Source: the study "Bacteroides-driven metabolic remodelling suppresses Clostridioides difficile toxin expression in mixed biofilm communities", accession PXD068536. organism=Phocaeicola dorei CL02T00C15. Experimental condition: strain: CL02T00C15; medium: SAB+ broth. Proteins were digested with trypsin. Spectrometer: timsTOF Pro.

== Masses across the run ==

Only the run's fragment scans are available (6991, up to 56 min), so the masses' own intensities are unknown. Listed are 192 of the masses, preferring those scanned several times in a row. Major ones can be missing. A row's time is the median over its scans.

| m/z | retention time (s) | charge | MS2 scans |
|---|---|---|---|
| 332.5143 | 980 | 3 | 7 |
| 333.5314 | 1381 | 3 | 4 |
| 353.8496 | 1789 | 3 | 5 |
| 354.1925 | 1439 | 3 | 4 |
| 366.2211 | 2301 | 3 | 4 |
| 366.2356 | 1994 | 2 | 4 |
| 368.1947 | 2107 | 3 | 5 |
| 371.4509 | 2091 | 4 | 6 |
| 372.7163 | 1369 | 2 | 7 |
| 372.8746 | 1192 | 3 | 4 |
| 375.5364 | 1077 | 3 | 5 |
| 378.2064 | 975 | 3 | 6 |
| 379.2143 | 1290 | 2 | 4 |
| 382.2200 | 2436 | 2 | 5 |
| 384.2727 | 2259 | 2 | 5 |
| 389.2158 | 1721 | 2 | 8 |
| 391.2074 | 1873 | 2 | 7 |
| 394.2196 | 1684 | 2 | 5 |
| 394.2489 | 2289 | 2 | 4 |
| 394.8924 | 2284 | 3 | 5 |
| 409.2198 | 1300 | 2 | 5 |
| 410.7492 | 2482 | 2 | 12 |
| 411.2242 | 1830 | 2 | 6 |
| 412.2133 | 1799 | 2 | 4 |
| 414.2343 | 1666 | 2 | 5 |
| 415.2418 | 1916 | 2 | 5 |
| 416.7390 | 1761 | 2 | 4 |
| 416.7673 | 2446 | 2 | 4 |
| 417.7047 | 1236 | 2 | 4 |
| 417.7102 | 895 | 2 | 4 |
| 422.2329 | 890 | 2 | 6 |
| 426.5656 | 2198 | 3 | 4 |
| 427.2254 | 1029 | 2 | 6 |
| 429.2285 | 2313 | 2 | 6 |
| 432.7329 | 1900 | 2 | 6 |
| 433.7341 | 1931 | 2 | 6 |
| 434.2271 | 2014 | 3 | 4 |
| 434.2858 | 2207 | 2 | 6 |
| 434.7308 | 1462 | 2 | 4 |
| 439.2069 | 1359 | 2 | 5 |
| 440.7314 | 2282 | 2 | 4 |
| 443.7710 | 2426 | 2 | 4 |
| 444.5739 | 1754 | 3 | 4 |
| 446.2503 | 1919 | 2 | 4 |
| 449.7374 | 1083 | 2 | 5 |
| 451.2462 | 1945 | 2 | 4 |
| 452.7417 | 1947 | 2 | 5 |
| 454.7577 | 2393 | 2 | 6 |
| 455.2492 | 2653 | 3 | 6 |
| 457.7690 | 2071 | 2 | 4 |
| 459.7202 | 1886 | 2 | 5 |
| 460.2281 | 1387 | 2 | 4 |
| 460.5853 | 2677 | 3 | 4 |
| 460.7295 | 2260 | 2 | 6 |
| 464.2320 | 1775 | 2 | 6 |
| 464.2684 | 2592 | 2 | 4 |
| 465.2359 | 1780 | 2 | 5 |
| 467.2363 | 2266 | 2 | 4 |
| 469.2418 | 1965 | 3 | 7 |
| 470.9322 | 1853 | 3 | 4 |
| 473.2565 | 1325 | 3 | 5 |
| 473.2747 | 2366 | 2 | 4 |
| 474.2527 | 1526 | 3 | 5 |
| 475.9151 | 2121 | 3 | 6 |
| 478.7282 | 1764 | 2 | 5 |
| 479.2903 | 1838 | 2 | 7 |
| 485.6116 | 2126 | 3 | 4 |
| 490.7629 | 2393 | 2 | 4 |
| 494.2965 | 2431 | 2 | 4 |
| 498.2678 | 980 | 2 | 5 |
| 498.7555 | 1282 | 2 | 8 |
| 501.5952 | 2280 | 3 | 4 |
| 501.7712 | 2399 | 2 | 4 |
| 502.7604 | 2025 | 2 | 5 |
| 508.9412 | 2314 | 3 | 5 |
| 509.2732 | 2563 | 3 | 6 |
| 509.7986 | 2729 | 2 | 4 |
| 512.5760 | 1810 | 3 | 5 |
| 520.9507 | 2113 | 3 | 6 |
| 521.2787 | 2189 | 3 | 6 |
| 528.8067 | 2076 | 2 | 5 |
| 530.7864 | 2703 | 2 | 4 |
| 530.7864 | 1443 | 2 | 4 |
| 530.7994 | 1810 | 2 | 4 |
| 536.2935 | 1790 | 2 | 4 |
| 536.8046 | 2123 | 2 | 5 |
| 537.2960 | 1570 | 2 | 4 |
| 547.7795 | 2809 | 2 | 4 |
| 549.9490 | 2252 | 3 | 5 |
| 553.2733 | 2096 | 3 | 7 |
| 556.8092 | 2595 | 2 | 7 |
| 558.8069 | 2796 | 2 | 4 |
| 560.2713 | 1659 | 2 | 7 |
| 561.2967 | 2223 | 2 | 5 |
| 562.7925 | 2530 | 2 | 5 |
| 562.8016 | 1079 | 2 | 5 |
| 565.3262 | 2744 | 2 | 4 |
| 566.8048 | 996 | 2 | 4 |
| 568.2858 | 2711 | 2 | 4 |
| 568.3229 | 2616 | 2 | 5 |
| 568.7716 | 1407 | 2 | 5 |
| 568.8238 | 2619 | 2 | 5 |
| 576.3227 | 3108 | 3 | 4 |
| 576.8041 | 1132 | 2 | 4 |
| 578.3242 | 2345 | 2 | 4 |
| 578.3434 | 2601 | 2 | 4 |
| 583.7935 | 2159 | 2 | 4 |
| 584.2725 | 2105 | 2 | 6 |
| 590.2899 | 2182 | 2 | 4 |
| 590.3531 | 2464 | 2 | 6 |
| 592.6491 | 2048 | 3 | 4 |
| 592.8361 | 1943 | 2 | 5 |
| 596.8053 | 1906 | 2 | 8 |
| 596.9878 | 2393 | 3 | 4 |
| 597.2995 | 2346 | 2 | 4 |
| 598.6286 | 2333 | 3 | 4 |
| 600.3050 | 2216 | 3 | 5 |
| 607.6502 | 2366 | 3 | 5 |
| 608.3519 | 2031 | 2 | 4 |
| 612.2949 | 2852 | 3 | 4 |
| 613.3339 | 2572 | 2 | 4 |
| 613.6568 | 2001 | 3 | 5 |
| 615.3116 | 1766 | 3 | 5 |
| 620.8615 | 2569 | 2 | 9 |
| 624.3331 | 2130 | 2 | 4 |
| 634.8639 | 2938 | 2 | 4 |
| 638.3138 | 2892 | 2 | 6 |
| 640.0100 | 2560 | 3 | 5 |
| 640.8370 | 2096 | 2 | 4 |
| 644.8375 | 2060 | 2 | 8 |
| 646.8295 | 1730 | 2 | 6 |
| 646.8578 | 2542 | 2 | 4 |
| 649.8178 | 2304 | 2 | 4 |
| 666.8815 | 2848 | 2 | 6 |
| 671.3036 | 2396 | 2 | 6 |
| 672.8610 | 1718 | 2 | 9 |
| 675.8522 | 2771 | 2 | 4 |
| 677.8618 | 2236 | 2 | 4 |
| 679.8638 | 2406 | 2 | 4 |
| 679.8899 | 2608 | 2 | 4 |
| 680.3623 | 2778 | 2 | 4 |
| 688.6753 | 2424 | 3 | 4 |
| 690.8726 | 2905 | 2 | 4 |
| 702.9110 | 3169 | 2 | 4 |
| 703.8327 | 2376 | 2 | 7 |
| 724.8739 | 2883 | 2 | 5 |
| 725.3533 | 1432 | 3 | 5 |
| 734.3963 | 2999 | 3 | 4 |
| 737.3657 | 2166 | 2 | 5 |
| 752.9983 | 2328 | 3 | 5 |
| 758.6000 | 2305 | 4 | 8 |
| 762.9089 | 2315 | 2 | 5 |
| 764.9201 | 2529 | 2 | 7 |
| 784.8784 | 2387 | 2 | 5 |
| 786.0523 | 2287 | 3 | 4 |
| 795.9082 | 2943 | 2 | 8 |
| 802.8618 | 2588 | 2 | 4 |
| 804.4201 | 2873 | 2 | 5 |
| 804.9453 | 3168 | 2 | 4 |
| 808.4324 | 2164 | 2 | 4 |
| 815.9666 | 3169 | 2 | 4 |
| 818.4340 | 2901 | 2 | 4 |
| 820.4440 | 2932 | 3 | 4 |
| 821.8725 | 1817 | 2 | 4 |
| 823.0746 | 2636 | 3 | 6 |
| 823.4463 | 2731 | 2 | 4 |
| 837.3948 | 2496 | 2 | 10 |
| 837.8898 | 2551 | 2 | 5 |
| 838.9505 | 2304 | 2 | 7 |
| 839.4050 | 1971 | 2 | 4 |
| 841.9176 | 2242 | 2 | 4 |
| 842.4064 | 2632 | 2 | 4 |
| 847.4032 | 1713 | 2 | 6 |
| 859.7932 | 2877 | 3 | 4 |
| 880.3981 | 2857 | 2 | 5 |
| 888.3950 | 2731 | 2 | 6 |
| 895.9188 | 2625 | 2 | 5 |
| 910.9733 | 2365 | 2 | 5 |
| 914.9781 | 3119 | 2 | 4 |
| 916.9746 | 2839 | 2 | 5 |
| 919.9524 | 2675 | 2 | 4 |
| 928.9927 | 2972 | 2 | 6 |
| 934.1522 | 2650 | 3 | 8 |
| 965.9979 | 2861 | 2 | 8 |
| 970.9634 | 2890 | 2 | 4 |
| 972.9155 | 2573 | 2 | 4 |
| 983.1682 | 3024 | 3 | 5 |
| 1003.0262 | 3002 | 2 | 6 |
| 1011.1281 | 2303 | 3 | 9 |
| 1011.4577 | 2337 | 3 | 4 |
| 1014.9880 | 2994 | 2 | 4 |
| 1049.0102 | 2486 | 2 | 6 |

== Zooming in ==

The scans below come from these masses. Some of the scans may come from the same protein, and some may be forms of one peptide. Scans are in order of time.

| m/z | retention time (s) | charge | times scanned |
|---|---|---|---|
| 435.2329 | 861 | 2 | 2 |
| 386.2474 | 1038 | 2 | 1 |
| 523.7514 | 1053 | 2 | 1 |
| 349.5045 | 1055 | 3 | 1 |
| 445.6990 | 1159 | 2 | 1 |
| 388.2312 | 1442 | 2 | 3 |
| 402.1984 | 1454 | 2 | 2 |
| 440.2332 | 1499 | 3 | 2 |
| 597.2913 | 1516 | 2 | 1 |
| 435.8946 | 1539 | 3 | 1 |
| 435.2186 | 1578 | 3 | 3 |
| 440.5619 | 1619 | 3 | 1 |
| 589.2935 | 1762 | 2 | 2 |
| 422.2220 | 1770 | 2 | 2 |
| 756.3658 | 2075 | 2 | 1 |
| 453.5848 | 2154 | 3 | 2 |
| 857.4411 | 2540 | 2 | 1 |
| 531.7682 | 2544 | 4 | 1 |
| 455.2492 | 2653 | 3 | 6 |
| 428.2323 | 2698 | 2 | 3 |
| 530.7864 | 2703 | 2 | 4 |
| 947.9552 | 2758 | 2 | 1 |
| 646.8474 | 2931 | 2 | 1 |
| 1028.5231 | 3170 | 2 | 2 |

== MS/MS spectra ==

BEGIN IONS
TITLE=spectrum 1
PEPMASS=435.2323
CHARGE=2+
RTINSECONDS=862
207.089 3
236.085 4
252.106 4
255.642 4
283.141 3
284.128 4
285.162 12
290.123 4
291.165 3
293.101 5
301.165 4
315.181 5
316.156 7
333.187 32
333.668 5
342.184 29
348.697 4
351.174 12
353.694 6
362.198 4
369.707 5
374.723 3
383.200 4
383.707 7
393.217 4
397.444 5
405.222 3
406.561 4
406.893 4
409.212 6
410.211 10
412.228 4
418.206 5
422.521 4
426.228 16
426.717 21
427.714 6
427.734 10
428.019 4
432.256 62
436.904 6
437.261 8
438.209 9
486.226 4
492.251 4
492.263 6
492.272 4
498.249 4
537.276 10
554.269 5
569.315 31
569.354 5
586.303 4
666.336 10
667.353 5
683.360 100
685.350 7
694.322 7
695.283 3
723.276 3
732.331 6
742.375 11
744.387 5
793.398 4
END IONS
Peptide call: SVNHVASR
Conf.: 99%
Not ruled out: none found
Protein: Large ribosomal subunit protein bL20 (rplT, A0A5C6KU73)
Peak identities: y3 at 333.187, y4 at 432.256, y5 at 569.315, y5++ at 285.162, y6 at 683.360, y6++ at 342.184, b4 at 438.209, b5 at 537.276, y3-H2O at 315.181, y3-NH3 at 316.156, y6-NH3 at 666.336, y6-NH3++ at 333.668, y7-NH3++ at 383.200, b3-H2O at 283.141, b3-NH3 at 284.128, precursor-H2O++ at 426.228, precursor-NH3++ at 426.717

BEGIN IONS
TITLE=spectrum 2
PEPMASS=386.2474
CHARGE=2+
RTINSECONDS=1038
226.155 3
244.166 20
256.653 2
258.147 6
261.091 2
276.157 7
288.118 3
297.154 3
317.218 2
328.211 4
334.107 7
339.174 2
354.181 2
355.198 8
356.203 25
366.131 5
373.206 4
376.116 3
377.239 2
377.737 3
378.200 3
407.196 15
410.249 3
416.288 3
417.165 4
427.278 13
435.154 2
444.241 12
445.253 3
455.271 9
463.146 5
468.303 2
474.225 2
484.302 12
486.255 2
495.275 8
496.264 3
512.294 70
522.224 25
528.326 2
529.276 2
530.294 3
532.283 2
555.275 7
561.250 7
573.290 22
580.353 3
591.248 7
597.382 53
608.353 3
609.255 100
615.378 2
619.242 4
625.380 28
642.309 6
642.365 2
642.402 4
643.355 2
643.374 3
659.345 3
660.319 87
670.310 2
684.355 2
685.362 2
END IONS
Peptide call: RAQVGIK
Conf.: 95%
Not ruled out: none found
Protein: NigD-like C-terminal beta sandwich domain-containing protein (CE91St7_28160, A0A076IR86)
Peak identities: y3 at 317.218, y4 at 416.288, y6 at 615.378, b3 at 356.203, b4 at 455.271, b5 at 512.294, b5++ at 256.653, b6 at 625.380, b3-NH3 at 339.174, b5-NH3 at 495.275, b6-NH3 at 608.353, a3 at 328.211, a4 at 427.278, a5 at 484.302, a6 at 597.382, precursor-H2O++ at 377.239, precursor-NH3++ at 377.737

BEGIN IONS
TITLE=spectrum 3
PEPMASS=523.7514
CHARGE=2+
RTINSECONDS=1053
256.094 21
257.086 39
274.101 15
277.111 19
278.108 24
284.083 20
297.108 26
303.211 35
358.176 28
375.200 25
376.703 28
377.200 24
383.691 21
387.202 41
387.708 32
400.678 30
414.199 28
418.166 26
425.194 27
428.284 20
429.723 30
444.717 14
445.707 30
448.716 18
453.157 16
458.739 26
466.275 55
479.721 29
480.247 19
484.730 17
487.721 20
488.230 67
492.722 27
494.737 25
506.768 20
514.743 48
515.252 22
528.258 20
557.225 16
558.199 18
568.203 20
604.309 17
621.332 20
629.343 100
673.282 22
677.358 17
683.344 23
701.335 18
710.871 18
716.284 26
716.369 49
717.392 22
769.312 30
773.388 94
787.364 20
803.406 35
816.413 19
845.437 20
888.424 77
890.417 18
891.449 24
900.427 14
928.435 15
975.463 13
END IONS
Peptide call: ASDGSYYKR
Conf.: 99%
Not ruled out: none found
Protein: NigD-like C-terminal beta sandwich domain-containing protein (CE91St7_28160, A0A076IR86)
Peak identities: y2 at 303.211, y3 at 466.275, y4 at 629.343, y5 at 716.369, y6 at 773.388, y6++ at 387.202, y7 at 888.424, y7++ at 444.717, y8 at 975.463, y8++ at 488.230, b3 at 274.101, y8-NH3++ at 479.721, b3-H2O at 256.094, precursor-H2O++ at 514.743

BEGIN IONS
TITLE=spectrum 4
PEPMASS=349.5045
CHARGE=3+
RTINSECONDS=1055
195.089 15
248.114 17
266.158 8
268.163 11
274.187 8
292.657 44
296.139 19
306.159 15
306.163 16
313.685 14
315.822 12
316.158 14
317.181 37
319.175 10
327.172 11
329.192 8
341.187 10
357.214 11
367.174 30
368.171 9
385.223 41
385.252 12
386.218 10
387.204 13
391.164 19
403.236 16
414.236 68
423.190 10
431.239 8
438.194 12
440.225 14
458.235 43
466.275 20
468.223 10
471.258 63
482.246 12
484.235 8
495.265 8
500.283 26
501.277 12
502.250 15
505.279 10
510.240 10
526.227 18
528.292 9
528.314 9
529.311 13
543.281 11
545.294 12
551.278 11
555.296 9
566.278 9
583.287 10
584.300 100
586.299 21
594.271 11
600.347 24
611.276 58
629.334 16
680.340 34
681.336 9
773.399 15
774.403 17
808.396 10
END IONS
The same neutral mass as scan 3, at another charge and at about the same time. The peaks in common include scan 3's y3, y4, y6 and y6++.
Peptide call: ASDGSYYKR
Conf.: 85%
Not ruled out: other (confidence 15%)
Protein: NigD-like C-terminal beta sandwich domain-containing protein (CE91St7_28160, A0A076IR86)
Peak identities: y3 at 466.275, y4 at 629.334, y6 at 773.399, y6++ at 387.204

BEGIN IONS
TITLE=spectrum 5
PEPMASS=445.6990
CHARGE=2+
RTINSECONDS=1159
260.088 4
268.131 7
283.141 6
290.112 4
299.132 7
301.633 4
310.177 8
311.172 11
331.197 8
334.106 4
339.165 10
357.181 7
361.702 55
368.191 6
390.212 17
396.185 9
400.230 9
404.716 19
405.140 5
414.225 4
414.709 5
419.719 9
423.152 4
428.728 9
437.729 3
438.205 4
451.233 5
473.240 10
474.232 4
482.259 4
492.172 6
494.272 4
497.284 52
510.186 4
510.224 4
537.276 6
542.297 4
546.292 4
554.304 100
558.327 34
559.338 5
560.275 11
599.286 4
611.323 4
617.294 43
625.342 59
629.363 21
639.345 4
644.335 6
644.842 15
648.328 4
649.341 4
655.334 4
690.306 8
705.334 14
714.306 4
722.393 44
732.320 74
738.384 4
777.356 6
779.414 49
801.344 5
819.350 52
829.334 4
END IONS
Relative to scan 3, the neutral mass is about 156.10 Da lighter. Shifted by that mass: that scan's y3 to 310.177 (y2 here), y4 to 473.240 (y3 here), y5 to 560.275 (y4 here), y6 to 617.294 (y5 here), y7 to 732.320 (y6 here).
Peptide call: ASDGSYYK
Conf.: 99%
Not ruled out: none found
Protein: NigD-like C-terminal beta sandwich domain-containing protein (CE91St7_28160, A0A076IR86)
Peak identities: y2 at 310.177, y3 at 473.240, y4 at 560.275, y5 at 617.294, y6 at 732.320, y7 at 819.350, y5-H2O at 599.286, y6-H2O at 714.306, y7-H2O at 801.344, SDG internal at 260.088, DGSY internal at 423.152

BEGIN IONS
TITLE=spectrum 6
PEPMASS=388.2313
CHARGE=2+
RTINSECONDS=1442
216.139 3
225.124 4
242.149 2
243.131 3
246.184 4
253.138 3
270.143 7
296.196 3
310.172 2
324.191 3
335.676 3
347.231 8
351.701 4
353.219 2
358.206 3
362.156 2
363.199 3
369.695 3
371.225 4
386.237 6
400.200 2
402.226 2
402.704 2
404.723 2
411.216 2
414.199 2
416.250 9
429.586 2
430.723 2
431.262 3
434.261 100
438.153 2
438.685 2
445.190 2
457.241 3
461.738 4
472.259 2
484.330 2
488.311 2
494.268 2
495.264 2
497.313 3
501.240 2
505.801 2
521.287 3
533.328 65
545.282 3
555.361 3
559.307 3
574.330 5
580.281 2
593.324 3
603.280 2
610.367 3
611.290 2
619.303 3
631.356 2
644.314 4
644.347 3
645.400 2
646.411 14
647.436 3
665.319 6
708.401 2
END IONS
Peptide call: ELVSTVK
Conf.: 99%
Not ruled out: none found
Protein: NigD-like C-terminal beta sandwich domain-containing protein (CE91St7_28160, A0A076IR86)
Peak identities: y2 at 246.184, y3 at 347.231, y4 at 434.261, y5 at 533.328, y6 at 646.411, b2 at 243.131, y4-H2O at 416.250, b2-H2O at 225.124, b3-H2O at 324.191, b4-H2O at 411.216

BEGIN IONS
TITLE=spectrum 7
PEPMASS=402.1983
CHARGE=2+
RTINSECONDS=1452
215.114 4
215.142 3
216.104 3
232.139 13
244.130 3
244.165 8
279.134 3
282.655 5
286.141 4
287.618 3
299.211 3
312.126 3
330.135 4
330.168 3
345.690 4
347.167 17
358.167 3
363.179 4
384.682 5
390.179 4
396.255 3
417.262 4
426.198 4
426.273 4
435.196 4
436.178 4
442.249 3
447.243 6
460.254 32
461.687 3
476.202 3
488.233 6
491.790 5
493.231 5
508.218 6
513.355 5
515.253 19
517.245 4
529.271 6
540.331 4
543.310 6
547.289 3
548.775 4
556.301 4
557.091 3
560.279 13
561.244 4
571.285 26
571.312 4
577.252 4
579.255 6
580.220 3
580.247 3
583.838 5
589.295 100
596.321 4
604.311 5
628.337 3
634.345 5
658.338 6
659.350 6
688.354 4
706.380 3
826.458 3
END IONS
Peptide call: DVELDGR
Conf.: 99%
Not ruled out: none found
Protein: DUF3244 domain-containing protein (QNN11_20625, A0AA95HTX1)
Peak identities: y2 at 232.139, y3 at 347.167, y4 at 460.254, y5 at 589.295, y6 at 688.354, y2-NH3 at 215.114, y3-NH3 at 330.135, y4-H2O at 442.249, y5-H2O at 571.285, y5-H2O++ at 286.141

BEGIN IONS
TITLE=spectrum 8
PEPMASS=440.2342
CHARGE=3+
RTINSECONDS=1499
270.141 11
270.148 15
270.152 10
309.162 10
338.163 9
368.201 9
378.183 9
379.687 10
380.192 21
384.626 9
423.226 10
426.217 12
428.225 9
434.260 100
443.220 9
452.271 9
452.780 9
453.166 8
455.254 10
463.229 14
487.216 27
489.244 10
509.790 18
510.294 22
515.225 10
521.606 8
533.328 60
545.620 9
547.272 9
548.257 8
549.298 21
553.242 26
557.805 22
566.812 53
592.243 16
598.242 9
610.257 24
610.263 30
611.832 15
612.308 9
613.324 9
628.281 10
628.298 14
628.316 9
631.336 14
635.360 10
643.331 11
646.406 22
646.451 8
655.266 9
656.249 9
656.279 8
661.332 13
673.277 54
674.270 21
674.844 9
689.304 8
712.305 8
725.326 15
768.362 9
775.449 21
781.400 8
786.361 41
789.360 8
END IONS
Against scan 6, this peptide measures about 543.23 Da heavier. Shared peaks include scan 6's y4, y5 and y6. Shifted by that mass: that scan's b2 to 786.361 (b7 here).
Peptide call: GENDKELVSTVK
Conf.: 99%
Not ruled out: none found
Protein: NigD-like C-terminal beta sandwich domain-containing protein (CE91St7_28160, A0A076IR86)
Peak identities: y4 at 434.260, y5 at 533.328, y6 at 646.406, y7 at 775.449, y9++ at 509.790, y10++ at 566.812, y11++ at 631.336, b6 at 673.277, b7 at 786.361, b8++ at 443.220, y10-H2O++ at 557.805, b6-H2O at 655.266, b6-NH3 at 656.249, ENDK internal at 487.216, y9++ iso1 at 510.294

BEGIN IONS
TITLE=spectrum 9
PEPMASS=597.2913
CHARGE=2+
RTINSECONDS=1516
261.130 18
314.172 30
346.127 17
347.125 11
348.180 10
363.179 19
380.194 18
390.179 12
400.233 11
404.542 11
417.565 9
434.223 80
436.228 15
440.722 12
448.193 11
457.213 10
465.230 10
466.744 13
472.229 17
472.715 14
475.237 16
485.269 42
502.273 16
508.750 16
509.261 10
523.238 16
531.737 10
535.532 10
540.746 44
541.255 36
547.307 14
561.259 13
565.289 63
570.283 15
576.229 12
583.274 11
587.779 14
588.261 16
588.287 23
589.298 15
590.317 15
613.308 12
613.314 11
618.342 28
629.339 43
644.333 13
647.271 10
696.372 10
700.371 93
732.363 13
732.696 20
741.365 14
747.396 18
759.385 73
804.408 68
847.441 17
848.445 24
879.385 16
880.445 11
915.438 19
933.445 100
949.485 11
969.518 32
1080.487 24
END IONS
Peptide call: LM[+15.9949]EGEAITEGK
Conf.: 99%
Not ruled out: none found
Protein: NigD-like C-terminal beta sandwich domain-containing protein (CE91St7_28160, A0A076IR86)
Peak identities: y4 at 434.223, y5 at 547.307, y6 at 618.342, y7 at 747.396, y8 at 804.408, y9 at 933.445, y10 at 1080.487, y10++ at 540.746, b2 at 261.130, b5 at 576.229, b6 at 647.271, y9-H2O at 915.438, y10-CH4SO++ at 508.750, y10-H2O++ at 531.737, b6-CH4SO at 583.274, precursor-CH4SO++ at 565.289, precursor-H2O++ at 588.287, EAI internal at 314.172

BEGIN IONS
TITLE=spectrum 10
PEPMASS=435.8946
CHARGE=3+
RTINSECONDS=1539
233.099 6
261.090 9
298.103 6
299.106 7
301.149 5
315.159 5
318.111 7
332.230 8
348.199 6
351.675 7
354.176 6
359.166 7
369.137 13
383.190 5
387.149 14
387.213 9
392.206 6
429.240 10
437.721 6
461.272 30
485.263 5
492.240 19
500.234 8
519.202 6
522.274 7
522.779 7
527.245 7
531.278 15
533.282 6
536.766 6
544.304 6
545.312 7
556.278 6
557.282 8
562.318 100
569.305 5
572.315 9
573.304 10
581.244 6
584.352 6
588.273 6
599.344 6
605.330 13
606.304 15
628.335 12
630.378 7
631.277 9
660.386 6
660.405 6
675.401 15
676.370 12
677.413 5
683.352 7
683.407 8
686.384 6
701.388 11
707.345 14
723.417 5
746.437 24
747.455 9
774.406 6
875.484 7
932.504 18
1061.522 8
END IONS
Peptide call: LMEGEAITEGKK
Conf.: 99%
Not ruled out: none found
Protein: NigD-like C-terminal beta sandwich domain-containing protein (CE91St7_28160, A0A076IR86)
Peak identities: y3 at 332.230, y4 at 461.272, y5 at 562.318, y6 at 675.401, y7 at 746.437, y8 at 875.484, y9 at 932.504, y10++ at 531.278, b6 at 631.277, y5-H2O at 544.304, y8-H2O++ at 429.240, y10-H2O++ at 522.274, MEG internal at 318.111, EGEA internal at 387.149, y10-H2O++ iso1 at 522.779

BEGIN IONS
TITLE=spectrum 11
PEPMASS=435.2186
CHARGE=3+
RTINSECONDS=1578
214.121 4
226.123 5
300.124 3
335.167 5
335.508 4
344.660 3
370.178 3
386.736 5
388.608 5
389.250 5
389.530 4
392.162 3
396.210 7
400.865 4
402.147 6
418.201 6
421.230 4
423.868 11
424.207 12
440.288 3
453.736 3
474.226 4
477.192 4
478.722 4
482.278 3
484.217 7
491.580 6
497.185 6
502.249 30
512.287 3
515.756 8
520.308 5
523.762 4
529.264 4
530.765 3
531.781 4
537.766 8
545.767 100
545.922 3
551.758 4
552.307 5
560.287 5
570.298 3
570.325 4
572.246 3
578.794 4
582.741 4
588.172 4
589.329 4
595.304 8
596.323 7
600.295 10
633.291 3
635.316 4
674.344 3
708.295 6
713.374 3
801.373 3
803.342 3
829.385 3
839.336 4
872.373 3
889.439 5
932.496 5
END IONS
Peptide call: NVSPDRDMTIR
Conf.: 99%
Not ruled out: none found
Protein: DUF3244 domain-containing protein (QNN11_20625, A0AA95HTX1)
Peak identities: y3 at 389.250, y5 at 635.316, y6++ at 396.210, y7++ at 453.736, y8++ at 502.249, y9++ at 545.767, y10++ at 595.304, b2 at 214.121, b6++ at 335.167, PDRD internal at 484.217

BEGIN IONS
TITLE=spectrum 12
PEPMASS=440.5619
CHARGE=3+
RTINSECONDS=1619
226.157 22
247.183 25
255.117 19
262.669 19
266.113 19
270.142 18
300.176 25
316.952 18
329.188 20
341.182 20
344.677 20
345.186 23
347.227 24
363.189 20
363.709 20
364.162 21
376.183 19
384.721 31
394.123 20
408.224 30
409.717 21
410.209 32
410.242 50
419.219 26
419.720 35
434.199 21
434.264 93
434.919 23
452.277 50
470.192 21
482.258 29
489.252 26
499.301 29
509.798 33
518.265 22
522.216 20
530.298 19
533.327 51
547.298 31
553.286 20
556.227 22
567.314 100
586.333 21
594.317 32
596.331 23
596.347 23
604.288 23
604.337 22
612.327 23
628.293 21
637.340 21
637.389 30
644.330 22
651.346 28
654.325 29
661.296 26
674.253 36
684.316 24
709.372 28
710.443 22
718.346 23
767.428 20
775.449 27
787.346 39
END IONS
Against scan 8, this peptide measures about 0.98 Da heavier. Shared peaks include that scan's y4, y5, y7 and y9++. Moved by the same mass, divided by the ion's charge: that scan's b6 to 674.253, b7 to 787.346, y10++ to 567.314.
Peptide call: GEN[+0.9840]DKELVSTVK
Conf.: 98%
Not ruled out: none found
Protein: NigD-like C-terminal beta sandwich domain-containing protein (CE91St7_28160, A0A076IR86)
Peak identities: y3 at 347.227, y4 at 434.264, y5 at 533.327, y7 at 775.449, y8++ at 452.277, y9++ at 509.798, y10++ at 567.314, b6 at 674.253, b7 at 787.346

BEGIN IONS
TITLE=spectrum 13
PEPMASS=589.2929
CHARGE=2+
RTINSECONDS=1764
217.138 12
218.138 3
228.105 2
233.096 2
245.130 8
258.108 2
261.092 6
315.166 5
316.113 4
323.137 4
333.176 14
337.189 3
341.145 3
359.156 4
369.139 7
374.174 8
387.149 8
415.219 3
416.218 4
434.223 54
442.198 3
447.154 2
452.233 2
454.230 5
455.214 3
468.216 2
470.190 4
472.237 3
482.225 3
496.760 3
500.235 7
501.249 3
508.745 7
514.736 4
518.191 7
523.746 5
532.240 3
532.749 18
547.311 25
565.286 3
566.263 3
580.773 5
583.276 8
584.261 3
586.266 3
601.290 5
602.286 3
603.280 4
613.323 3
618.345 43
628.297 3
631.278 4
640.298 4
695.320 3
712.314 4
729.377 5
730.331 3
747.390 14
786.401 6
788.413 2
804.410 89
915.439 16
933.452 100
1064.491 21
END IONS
Relative to scan 9, this peptide measures about 16.00 Da lighter. The peaks in common include that scan's y4, y5, y6, y7, y8 and y9. Shifted by that mass, divided by the ion's charge: that scan's b2 to 245.130, b6 to 631.278, y10 to 1064.491, y10++ to 532.749.
Peptide call: LMEGEAITEGK
Conf.: 99%
Not ruled out: none found
Protein: NigD-like C-terminal beta sandwich domain-containing protein (CE91St7_28160, A0A076IR86)
Peak identities: y3 at 333.176, y4 at 434.223, y5 at 547.311, y6 at 618.345, y7 at 747.390, y8 at 804.410, y9 at 933.452, y10 at 1064.491, y10++ at 532.749, b2 at 245.130, b3 at 374.174, b6 at 631.278, y3-H2O at 315.166, y4-H2O at 416.218, y7-H2O at 729.377, y8-H2O at 786.401, y9-H2O at 915.439, y10-H2O++ at 523.746, a2 at 217.138, a6 at 603.280, precursor-NH3++ at 580.773, ME-CO internal at 233.096, GEA internal at 258.108, ME internal at 261.092, EGE internal at 316.113, EGEA internal at 387.149, EAIT internal at 415.219, MEGE internal at 447.154

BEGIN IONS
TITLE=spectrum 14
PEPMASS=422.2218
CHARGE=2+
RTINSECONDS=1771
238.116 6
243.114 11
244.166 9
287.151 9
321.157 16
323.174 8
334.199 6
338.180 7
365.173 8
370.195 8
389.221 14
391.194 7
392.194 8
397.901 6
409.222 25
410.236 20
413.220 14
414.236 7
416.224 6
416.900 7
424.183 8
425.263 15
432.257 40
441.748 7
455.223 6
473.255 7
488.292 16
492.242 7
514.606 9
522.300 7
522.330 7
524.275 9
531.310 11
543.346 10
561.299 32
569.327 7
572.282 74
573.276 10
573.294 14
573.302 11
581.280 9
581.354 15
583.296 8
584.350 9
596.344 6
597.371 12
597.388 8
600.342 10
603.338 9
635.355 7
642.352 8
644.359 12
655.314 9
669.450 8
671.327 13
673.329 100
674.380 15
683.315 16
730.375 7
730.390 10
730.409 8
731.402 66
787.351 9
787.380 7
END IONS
Peptide call: GLTYAYR
Conf.: 95%
Not ruled out: none found
Protein: Large ribosomal subunit protein bL20 (rplT, A0A5C6KU73)
Peak identities: y2 at 338.180, y3 at 409.222, y4 at 572.282, y5 at 673.329, y2-NH3 at 321.157, y3-NH3 at 392.194, y5-H2O at 655.314, a3 at 244.166, precursor-H2O++ at 413.220

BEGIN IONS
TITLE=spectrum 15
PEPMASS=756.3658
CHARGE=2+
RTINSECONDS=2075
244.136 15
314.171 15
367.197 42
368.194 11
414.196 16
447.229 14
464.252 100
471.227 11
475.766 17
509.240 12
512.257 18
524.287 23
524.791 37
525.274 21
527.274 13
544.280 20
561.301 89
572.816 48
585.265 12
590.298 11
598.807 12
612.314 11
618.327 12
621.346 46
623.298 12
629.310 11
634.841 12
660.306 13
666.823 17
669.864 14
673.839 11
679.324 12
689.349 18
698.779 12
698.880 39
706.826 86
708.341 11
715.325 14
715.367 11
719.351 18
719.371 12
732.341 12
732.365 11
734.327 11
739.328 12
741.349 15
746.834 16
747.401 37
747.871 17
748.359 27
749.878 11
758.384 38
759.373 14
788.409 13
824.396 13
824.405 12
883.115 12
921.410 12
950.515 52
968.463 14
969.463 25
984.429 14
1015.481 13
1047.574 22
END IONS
Peptide call: VPEGNYYAAVEGSR
Conf.: 90%
Not ruled out: none found
Protein: NADH-quinone oxidoreductase subunit D (nuoD, A0AA95HQK1)
Peak identities: y6 at 618.327, y7 at 689.349, y9 at 1015.481, y13++ at 706.826, b6 at 660.306, y2-H2O at 244.136, y11-NH3++ at 585.265

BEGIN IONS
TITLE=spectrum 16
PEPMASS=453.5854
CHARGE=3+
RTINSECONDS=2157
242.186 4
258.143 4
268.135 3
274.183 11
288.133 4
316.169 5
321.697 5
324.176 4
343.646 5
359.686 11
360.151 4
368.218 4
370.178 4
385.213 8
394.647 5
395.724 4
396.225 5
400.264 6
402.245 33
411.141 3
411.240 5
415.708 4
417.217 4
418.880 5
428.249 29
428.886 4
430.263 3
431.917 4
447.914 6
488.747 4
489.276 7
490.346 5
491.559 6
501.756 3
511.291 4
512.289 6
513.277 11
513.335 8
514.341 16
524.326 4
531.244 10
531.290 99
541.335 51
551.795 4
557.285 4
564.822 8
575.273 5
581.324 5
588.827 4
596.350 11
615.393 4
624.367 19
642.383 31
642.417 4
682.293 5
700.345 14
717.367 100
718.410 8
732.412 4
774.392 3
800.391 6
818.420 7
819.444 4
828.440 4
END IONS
Peptide call: KVAEITWEQVR
Conf.: 99%
Not ruled out: none found
Protein: Large ribosomal subunit protein uL11 (rplK, A0AA95HTA9)
Peak identities: y2 at 274.183, y3 at 402.245, y4 at 531.290, y5 at 717.367, y6 at 818.420, b4 at 428.249, b5 at 541.335, b6 at 642.383, b6++ at 321.697, y3-NH3 at 385.213, y4-H2O at 513.277, y5-NH3 at 700.345, y6-H2O at 800.391, y9-H2O++ at 557.285, b6-H2O at 624.367, precursor-NH3+++ at 447.914, TW internal at 288.133

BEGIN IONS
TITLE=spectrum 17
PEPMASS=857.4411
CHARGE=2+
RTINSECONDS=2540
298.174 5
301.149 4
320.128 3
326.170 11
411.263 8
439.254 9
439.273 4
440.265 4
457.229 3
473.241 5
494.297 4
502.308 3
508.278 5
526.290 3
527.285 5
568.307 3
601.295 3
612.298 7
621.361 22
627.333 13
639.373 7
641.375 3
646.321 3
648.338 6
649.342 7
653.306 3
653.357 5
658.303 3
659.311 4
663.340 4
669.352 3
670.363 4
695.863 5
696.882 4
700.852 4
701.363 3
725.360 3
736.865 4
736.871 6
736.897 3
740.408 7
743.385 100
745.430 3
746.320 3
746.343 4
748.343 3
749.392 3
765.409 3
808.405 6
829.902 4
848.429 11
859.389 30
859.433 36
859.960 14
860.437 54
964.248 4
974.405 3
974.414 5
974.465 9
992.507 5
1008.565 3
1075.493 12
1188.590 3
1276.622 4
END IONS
Peptide call: VEPISITDPNPEFAGK
Conf.: 99%
Not ruled out: none found
Protein: Bifunctional metallophosphatase/5'-nucleotidase (E1J06_16715, A0AAX2R739)
Peak identities: y6 at 648.338, y8 at 859.433, y9 at 974.465, y10 at 1075.493, y11 at 1188.590, y14++ at 743.385, b3 at 326.170, b4 at 439.254, b5 at 526.290, b6 at 639.373, b7 at 740.408, b5-H2O at 508.278, b6-H2O at 621.361, a3 at 298.174, a4 at 411.263, precursor-H2O++ at 848.429, PISITD internal at 627.333

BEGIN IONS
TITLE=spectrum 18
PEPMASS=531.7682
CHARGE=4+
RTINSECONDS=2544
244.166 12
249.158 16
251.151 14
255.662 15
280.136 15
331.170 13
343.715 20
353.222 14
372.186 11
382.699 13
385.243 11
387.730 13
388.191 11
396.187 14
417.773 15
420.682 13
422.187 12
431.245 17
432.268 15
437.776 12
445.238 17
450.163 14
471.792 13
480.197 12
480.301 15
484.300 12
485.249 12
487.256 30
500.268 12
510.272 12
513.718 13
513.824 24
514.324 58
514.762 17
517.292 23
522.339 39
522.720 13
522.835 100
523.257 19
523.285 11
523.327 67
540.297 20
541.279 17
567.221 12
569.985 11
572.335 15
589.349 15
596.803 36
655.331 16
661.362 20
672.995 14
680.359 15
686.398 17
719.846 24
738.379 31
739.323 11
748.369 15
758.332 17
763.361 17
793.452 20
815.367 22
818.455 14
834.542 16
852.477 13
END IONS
Peptide call: TKEQLSMNDFHLYAVEAK
Conf.: 90%
Not ruled out: none found
Protein: NigD-like C-terminal beta sandwich domain-containing protein (CE91St7_28160, A0A076IR86)
Peak identities: y5 at 517.292, y6 at 680.359, y7 at 793.452, y10++ at 596.803, b4 at 487.256, y5-NH3 at 500.268

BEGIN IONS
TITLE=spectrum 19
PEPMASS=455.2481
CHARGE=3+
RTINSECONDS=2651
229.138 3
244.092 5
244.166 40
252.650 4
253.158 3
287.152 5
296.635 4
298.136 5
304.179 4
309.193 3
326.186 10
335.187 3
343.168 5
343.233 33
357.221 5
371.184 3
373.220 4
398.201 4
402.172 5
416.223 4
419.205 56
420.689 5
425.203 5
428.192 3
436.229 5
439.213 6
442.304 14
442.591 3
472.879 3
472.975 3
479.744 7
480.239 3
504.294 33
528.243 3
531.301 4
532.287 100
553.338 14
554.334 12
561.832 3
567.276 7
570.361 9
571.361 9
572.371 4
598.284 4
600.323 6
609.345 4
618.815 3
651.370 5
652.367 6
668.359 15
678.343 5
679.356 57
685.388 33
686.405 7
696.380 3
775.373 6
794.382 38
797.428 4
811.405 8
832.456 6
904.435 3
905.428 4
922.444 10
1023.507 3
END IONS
Peptide call: FRDIFDQVVPK
Conf.: 99%
Not ruled out: none found
Protein: NigD-like C-terminal beta sandwich domain-containing protein (CE91St7_28160, A0A076IR86)
Peak identities: y2 at 244.166, y3 at 343.233, y4 at 442.304, y5 at 570.361, y6 at 685.388, y7 at 832.456, b2 at 304.179, b3 at 419.205, b4 at 532.287, b5 at 679.356, b6 at 794.382, b7 at 922.444, y5-NH3 at 553.338, y6-NH3 at 668.359, b2-NH3 at 287.152, b3-NH3 at 402.172, b7-H2O at 904.435, a4 at 504.294, DQ internal at 244.092

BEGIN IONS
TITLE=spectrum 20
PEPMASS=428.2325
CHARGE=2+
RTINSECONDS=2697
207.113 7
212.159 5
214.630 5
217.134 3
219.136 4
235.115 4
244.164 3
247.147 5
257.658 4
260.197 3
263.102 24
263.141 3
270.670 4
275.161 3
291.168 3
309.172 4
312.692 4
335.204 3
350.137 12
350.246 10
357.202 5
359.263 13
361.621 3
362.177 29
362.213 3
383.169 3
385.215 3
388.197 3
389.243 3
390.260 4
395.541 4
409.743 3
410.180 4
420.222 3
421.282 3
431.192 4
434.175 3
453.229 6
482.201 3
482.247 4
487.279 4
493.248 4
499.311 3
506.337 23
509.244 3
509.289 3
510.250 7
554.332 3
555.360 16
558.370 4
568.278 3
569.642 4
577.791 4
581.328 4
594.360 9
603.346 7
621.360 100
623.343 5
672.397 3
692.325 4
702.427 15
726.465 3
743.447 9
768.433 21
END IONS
Peptide call: SFDFVIK
Conf.: 99%
Not ruled out: none found
Protein: Large ribosomal subunit protein uL11 (rplK, A0AA95HTA9)
Peak identities: y2 at 260.197, y3 at 359.263, y4 at 506.337, y5 at 621.360, y6 at 768.433, b3 at 350.137, y5-H2O at 603.346, a2 at 207.113, FDFV internal at 509.244

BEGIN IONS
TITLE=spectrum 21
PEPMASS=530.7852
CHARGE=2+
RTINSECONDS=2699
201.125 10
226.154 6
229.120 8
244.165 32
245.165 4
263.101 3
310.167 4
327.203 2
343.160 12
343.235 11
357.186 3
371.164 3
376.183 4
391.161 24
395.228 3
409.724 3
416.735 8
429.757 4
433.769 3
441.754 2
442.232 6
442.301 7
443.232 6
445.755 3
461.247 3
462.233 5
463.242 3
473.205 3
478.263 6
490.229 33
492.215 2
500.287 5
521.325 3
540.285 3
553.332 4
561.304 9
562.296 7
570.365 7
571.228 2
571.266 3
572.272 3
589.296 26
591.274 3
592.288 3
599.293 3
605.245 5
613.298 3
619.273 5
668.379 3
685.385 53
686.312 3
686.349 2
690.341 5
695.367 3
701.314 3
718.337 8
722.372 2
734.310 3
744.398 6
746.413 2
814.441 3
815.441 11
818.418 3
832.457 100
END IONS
Relative to scan 19, the neutral mass is about 303.17 Da lighter. Shared peaks include scan 19's y2, y3, y4, y5, y6 and y7. Moved by the same mass: that scan's b4 to 229.120 (b2 here), b5 to 376.183 (b3 here), b7 to 619.273 (b5 here).
Peptide call: DIFDQVVPK
Conf.: 99%
Not ruled out: none found
Protein: NigD-like C-terminal beta sandwich domain-containing protein (CE91St7_28160, A0A076IR86)
Peak identities: y2 at 244.165, y3 at 343.235, y4 at 442.301, y5 at 570.365, y6 at 685.385, y7 at 832.457, y7++ at 416.735, b2 at 229.120, b3 at 376.183, b5 at 619.273, b6 at 718.337, y2-H2O at 226.154, y5-NH3 at 553.332, y7-H2O at 814.441, y7-NH3 at 815.441, b4-H2O at 473.205, b6-NH3 at 701.314, a2 at 201.125, a5 at 591.274, FD internal at 263.101, QVV internal at 327.203, DQV internal at 343.160, FDQ internal at 391.161, DQVV internal at 442.232, FDQV internal at 490.229

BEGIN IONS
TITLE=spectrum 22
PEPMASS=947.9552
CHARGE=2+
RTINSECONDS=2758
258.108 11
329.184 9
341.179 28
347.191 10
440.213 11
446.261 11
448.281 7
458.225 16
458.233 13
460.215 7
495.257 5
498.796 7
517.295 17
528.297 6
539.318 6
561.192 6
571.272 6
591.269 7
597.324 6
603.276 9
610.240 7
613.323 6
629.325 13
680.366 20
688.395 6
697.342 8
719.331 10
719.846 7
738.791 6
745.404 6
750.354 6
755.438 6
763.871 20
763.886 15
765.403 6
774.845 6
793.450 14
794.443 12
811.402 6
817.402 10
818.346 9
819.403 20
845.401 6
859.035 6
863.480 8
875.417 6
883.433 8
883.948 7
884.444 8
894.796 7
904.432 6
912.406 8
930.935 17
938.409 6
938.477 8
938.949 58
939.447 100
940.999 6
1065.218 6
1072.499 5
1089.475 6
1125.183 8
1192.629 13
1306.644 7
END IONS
Compared with scan 18, this peptide measures about 229.15 Da lighter. Shared peaks include scan 18's y5, y6 and y7. Shifted by that mass: scan 18's b4 to 258.108 (b2 here).
Peptide call: EQLSMNDFHLYAVEAK
Conf.: 99%
Not ruled out: none found
Protein: NigD-like C-terminal beta sandwich domain-containing protein (CE91St7_28160, A0A076IR86)
Peak identities: y3 at 347.191, y4 at 446.261, y5 at 517.295, y6 at 680.366, y7 at 793.450, y11 at 1306.644, y12++ at 719.331, y14++ at 819.403, y15++ at 883.433, b2 at 258.108, b4 at 458.225, b7 at 818.346, y3-H2O at 329.184, b4-H2O at 440.213, precursor-H2O++ at 938.949, precursor-NH3++ at 939.447

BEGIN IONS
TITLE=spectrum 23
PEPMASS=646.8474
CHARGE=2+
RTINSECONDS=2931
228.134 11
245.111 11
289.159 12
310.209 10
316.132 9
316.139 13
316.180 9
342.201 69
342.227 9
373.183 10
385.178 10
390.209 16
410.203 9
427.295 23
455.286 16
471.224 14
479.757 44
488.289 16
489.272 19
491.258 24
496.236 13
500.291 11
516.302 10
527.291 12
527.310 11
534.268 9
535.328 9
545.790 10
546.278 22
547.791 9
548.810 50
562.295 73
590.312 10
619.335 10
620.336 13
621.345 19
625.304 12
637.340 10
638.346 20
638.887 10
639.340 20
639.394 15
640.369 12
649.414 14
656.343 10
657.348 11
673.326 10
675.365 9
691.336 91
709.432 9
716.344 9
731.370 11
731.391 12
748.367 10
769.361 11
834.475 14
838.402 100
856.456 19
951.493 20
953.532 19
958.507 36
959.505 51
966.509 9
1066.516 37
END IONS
Peptide call: ILDIFEATTGGR
Conf.: 99%
Not ruled out: none found
Protein: NADH-quinone oxidoreductase subunit D (nuoD, A0AA95HQK1)
Peak identities: y3 at 289.159, y4 at 390.209, y5 at 491.258, y6 at 562.295, y7 at 691.336, y8 at 838.402, y9 at 951.493, y10 at 1066.516, y11++ at 590.312, b3 at 342.201, b4 at 455.286, b6 at 731.391, y4-NH3 at 373.183, y7-H2O at 673.326, LDIF internal at 489.272

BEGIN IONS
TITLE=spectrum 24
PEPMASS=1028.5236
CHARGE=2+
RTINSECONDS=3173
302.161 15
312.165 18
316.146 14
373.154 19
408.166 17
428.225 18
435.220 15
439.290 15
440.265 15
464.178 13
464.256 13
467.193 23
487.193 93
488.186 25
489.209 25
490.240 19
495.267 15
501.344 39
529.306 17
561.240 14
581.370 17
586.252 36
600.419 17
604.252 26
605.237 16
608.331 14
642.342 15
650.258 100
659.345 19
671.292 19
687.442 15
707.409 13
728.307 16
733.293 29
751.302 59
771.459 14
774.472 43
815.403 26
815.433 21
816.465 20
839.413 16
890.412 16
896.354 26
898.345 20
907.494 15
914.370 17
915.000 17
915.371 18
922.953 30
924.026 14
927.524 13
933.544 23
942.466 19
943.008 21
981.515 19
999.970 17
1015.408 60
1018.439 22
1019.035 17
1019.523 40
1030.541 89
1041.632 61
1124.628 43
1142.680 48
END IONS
Peptide call: GDAWGYTYTPVASSVLAGLK
Conf.: 90%
Not ruled out: none found
Protein: NigD-like C-terminal beta sandwich domain-containing protein (CE91St7_28160, A0A076IR86)
Peak identities: y5 at 501.344, y7 at 687.442, y8 at 774.472, y11 at 1041.632, y12 at 1142.680, b5 at 487.193, b6 at 650.258, b7 at 751.302, b8 at 914.370, b9 at 1015.408, b7-H2O at 733.293, b8-H2O at 896.354, precursor-H2O++ at 1019.523, DAW internal at 373.154, b8 iso1 at 915.371

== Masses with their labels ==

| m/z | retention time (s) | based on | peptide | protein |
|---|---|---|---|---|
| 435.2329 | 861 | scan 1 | SVNHVASR | rplT |
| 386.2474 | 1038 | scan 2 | RAQVGIK | NigD-like C-terminal beta sandwich domain-containing protein (A0A076IR86) |
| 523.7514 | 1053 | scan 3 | ASDGSYYKR | NigD-like C-terminal beta sandwich domain-containing protein (A0A076IR86) |
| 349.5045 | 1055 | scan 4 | ASDGSYYKR | NigD-like C-terminal beta sandwich domain-containing protein (A0A076IR86) |
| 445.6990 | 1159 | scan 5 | ASDGSYYK | NigD-like C-terminal beta sandwich domain-containing protein (A0A076IR86) |
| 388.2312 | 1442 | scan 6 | ELVSTVK | NigD-like C-terminal beta sandwich domain-containing protein (A0A076IR86) |
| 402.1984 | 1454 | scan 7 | DVELDGR | DUF3244 domain-containing protein (A0AA95HTX1) |
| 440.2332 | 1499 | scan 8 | GENDKELVSTVK | NigD-like C-terminal beta sandwich domain-containing protein (A0A076IR86) |
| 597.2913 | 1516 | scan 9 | LM[+15.9949]EGEAITEGK | NigD-like C-terminal beta sandwich domain-containing protein (A0A076IR86) |
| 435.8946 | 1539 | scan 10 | LMEGEAITEGKK | NigD-like C-terminal beta sandwich domain-containing protein (A0A076IR86) |
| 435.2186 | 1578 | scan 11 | NVSPDRDMTIR | DUF3244 domain-containing protein (A0AA95HTX1) |
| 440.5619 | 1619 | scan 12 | GEN[+0.9840]DKELVSTVK | NigD-like C-terminal beta sandwich domain-containing protein (A0A076IR86) |
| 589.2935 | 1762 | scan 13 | LMEGEAITEGK | NigD-like C-terminal beta sandwich domain-containing protein (A0A076IR86) |
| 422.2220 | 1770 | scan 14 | GLTYAYR | rplT |
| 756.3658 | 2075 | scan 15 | VPEGNYYAAVEGSR | nuoD |
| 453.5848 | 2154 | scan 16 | KVAEITWEQVR | rplK |
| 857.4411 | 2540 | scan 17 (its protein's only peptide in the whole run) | VEPISITDPNPEFAGK | Bifunctional metallophosphatase/5'-nucleotidase (A0AAX2R739) (rests on one peptide) |
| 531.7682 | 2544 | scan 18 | TKEQLSMNDFHLYAVEAK | NigD-like C-terminal beta sandwich domain-containing protein (A0A076IR86) |
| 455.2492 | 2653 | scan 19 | FRDIFDQVVPK | NigD-like C-terminal beta sandwich domain-containing protein (A0A076IR86) |
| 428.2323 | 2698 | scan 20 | SFDFVIK | rplK |
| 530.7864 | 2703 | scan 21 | DIFDQVVPK | NigD-like C-terminal beta sandwich domain-containing protein (A0A076IR86) |
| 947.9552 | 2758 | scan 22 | EQLSMNDFHLYAVEAK | NigD-like C-terminal beta sandwich domain-containing protein (A0A076IR86) |
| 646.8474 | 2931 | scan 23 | ILDIFEATTGGR | nuoD |
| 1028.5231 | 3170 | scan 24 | GDAWGYTYTPVASSVLAGLK | NigD-like C-terminal beta sandwich domain-containing protein (A0A076IR86) |

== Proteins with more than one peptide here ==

- Scans 1 and 14: 2 peptides of Large ribosomal subunit protein bL20 (rplT, A0A5C6KU73). These scans cover residues 4-11 and 42-48 of its 116 residues.
- Scans 2, 3, 4, 5, 6, 8, 9, 10, 12, 13, 18, 19, 21, 22 and 24: 12 peptides of NigD-like C-terminal beta sandwich domain-containing protein (CE91St7_28160, A0A076IR86). These scans cover residues 53-99, 155-172, 208-218 and 230-241 of its 251 residues.
- Scans 7 and 11: 2 peptides of DUF3244 domain-containing protein (QNN11_20625, A0AA95HTX1). These scans cover residues 37-43 and 70-80 of its 134 residues.
- Scans 15 and 23: 2 peptides of NADH-quinone oxidoreductase subunit D (nuoD, A0AA95HQK1). These scans cover residues 291-302 and 447-460 of its 519 residues.
- Scans 16 and 20: 2 peptides of Large ribosomal subunit protein uL11 (rplK, A0AA95HTA9). These scans cover residues 65-71 and 96-106 of its 152 residues.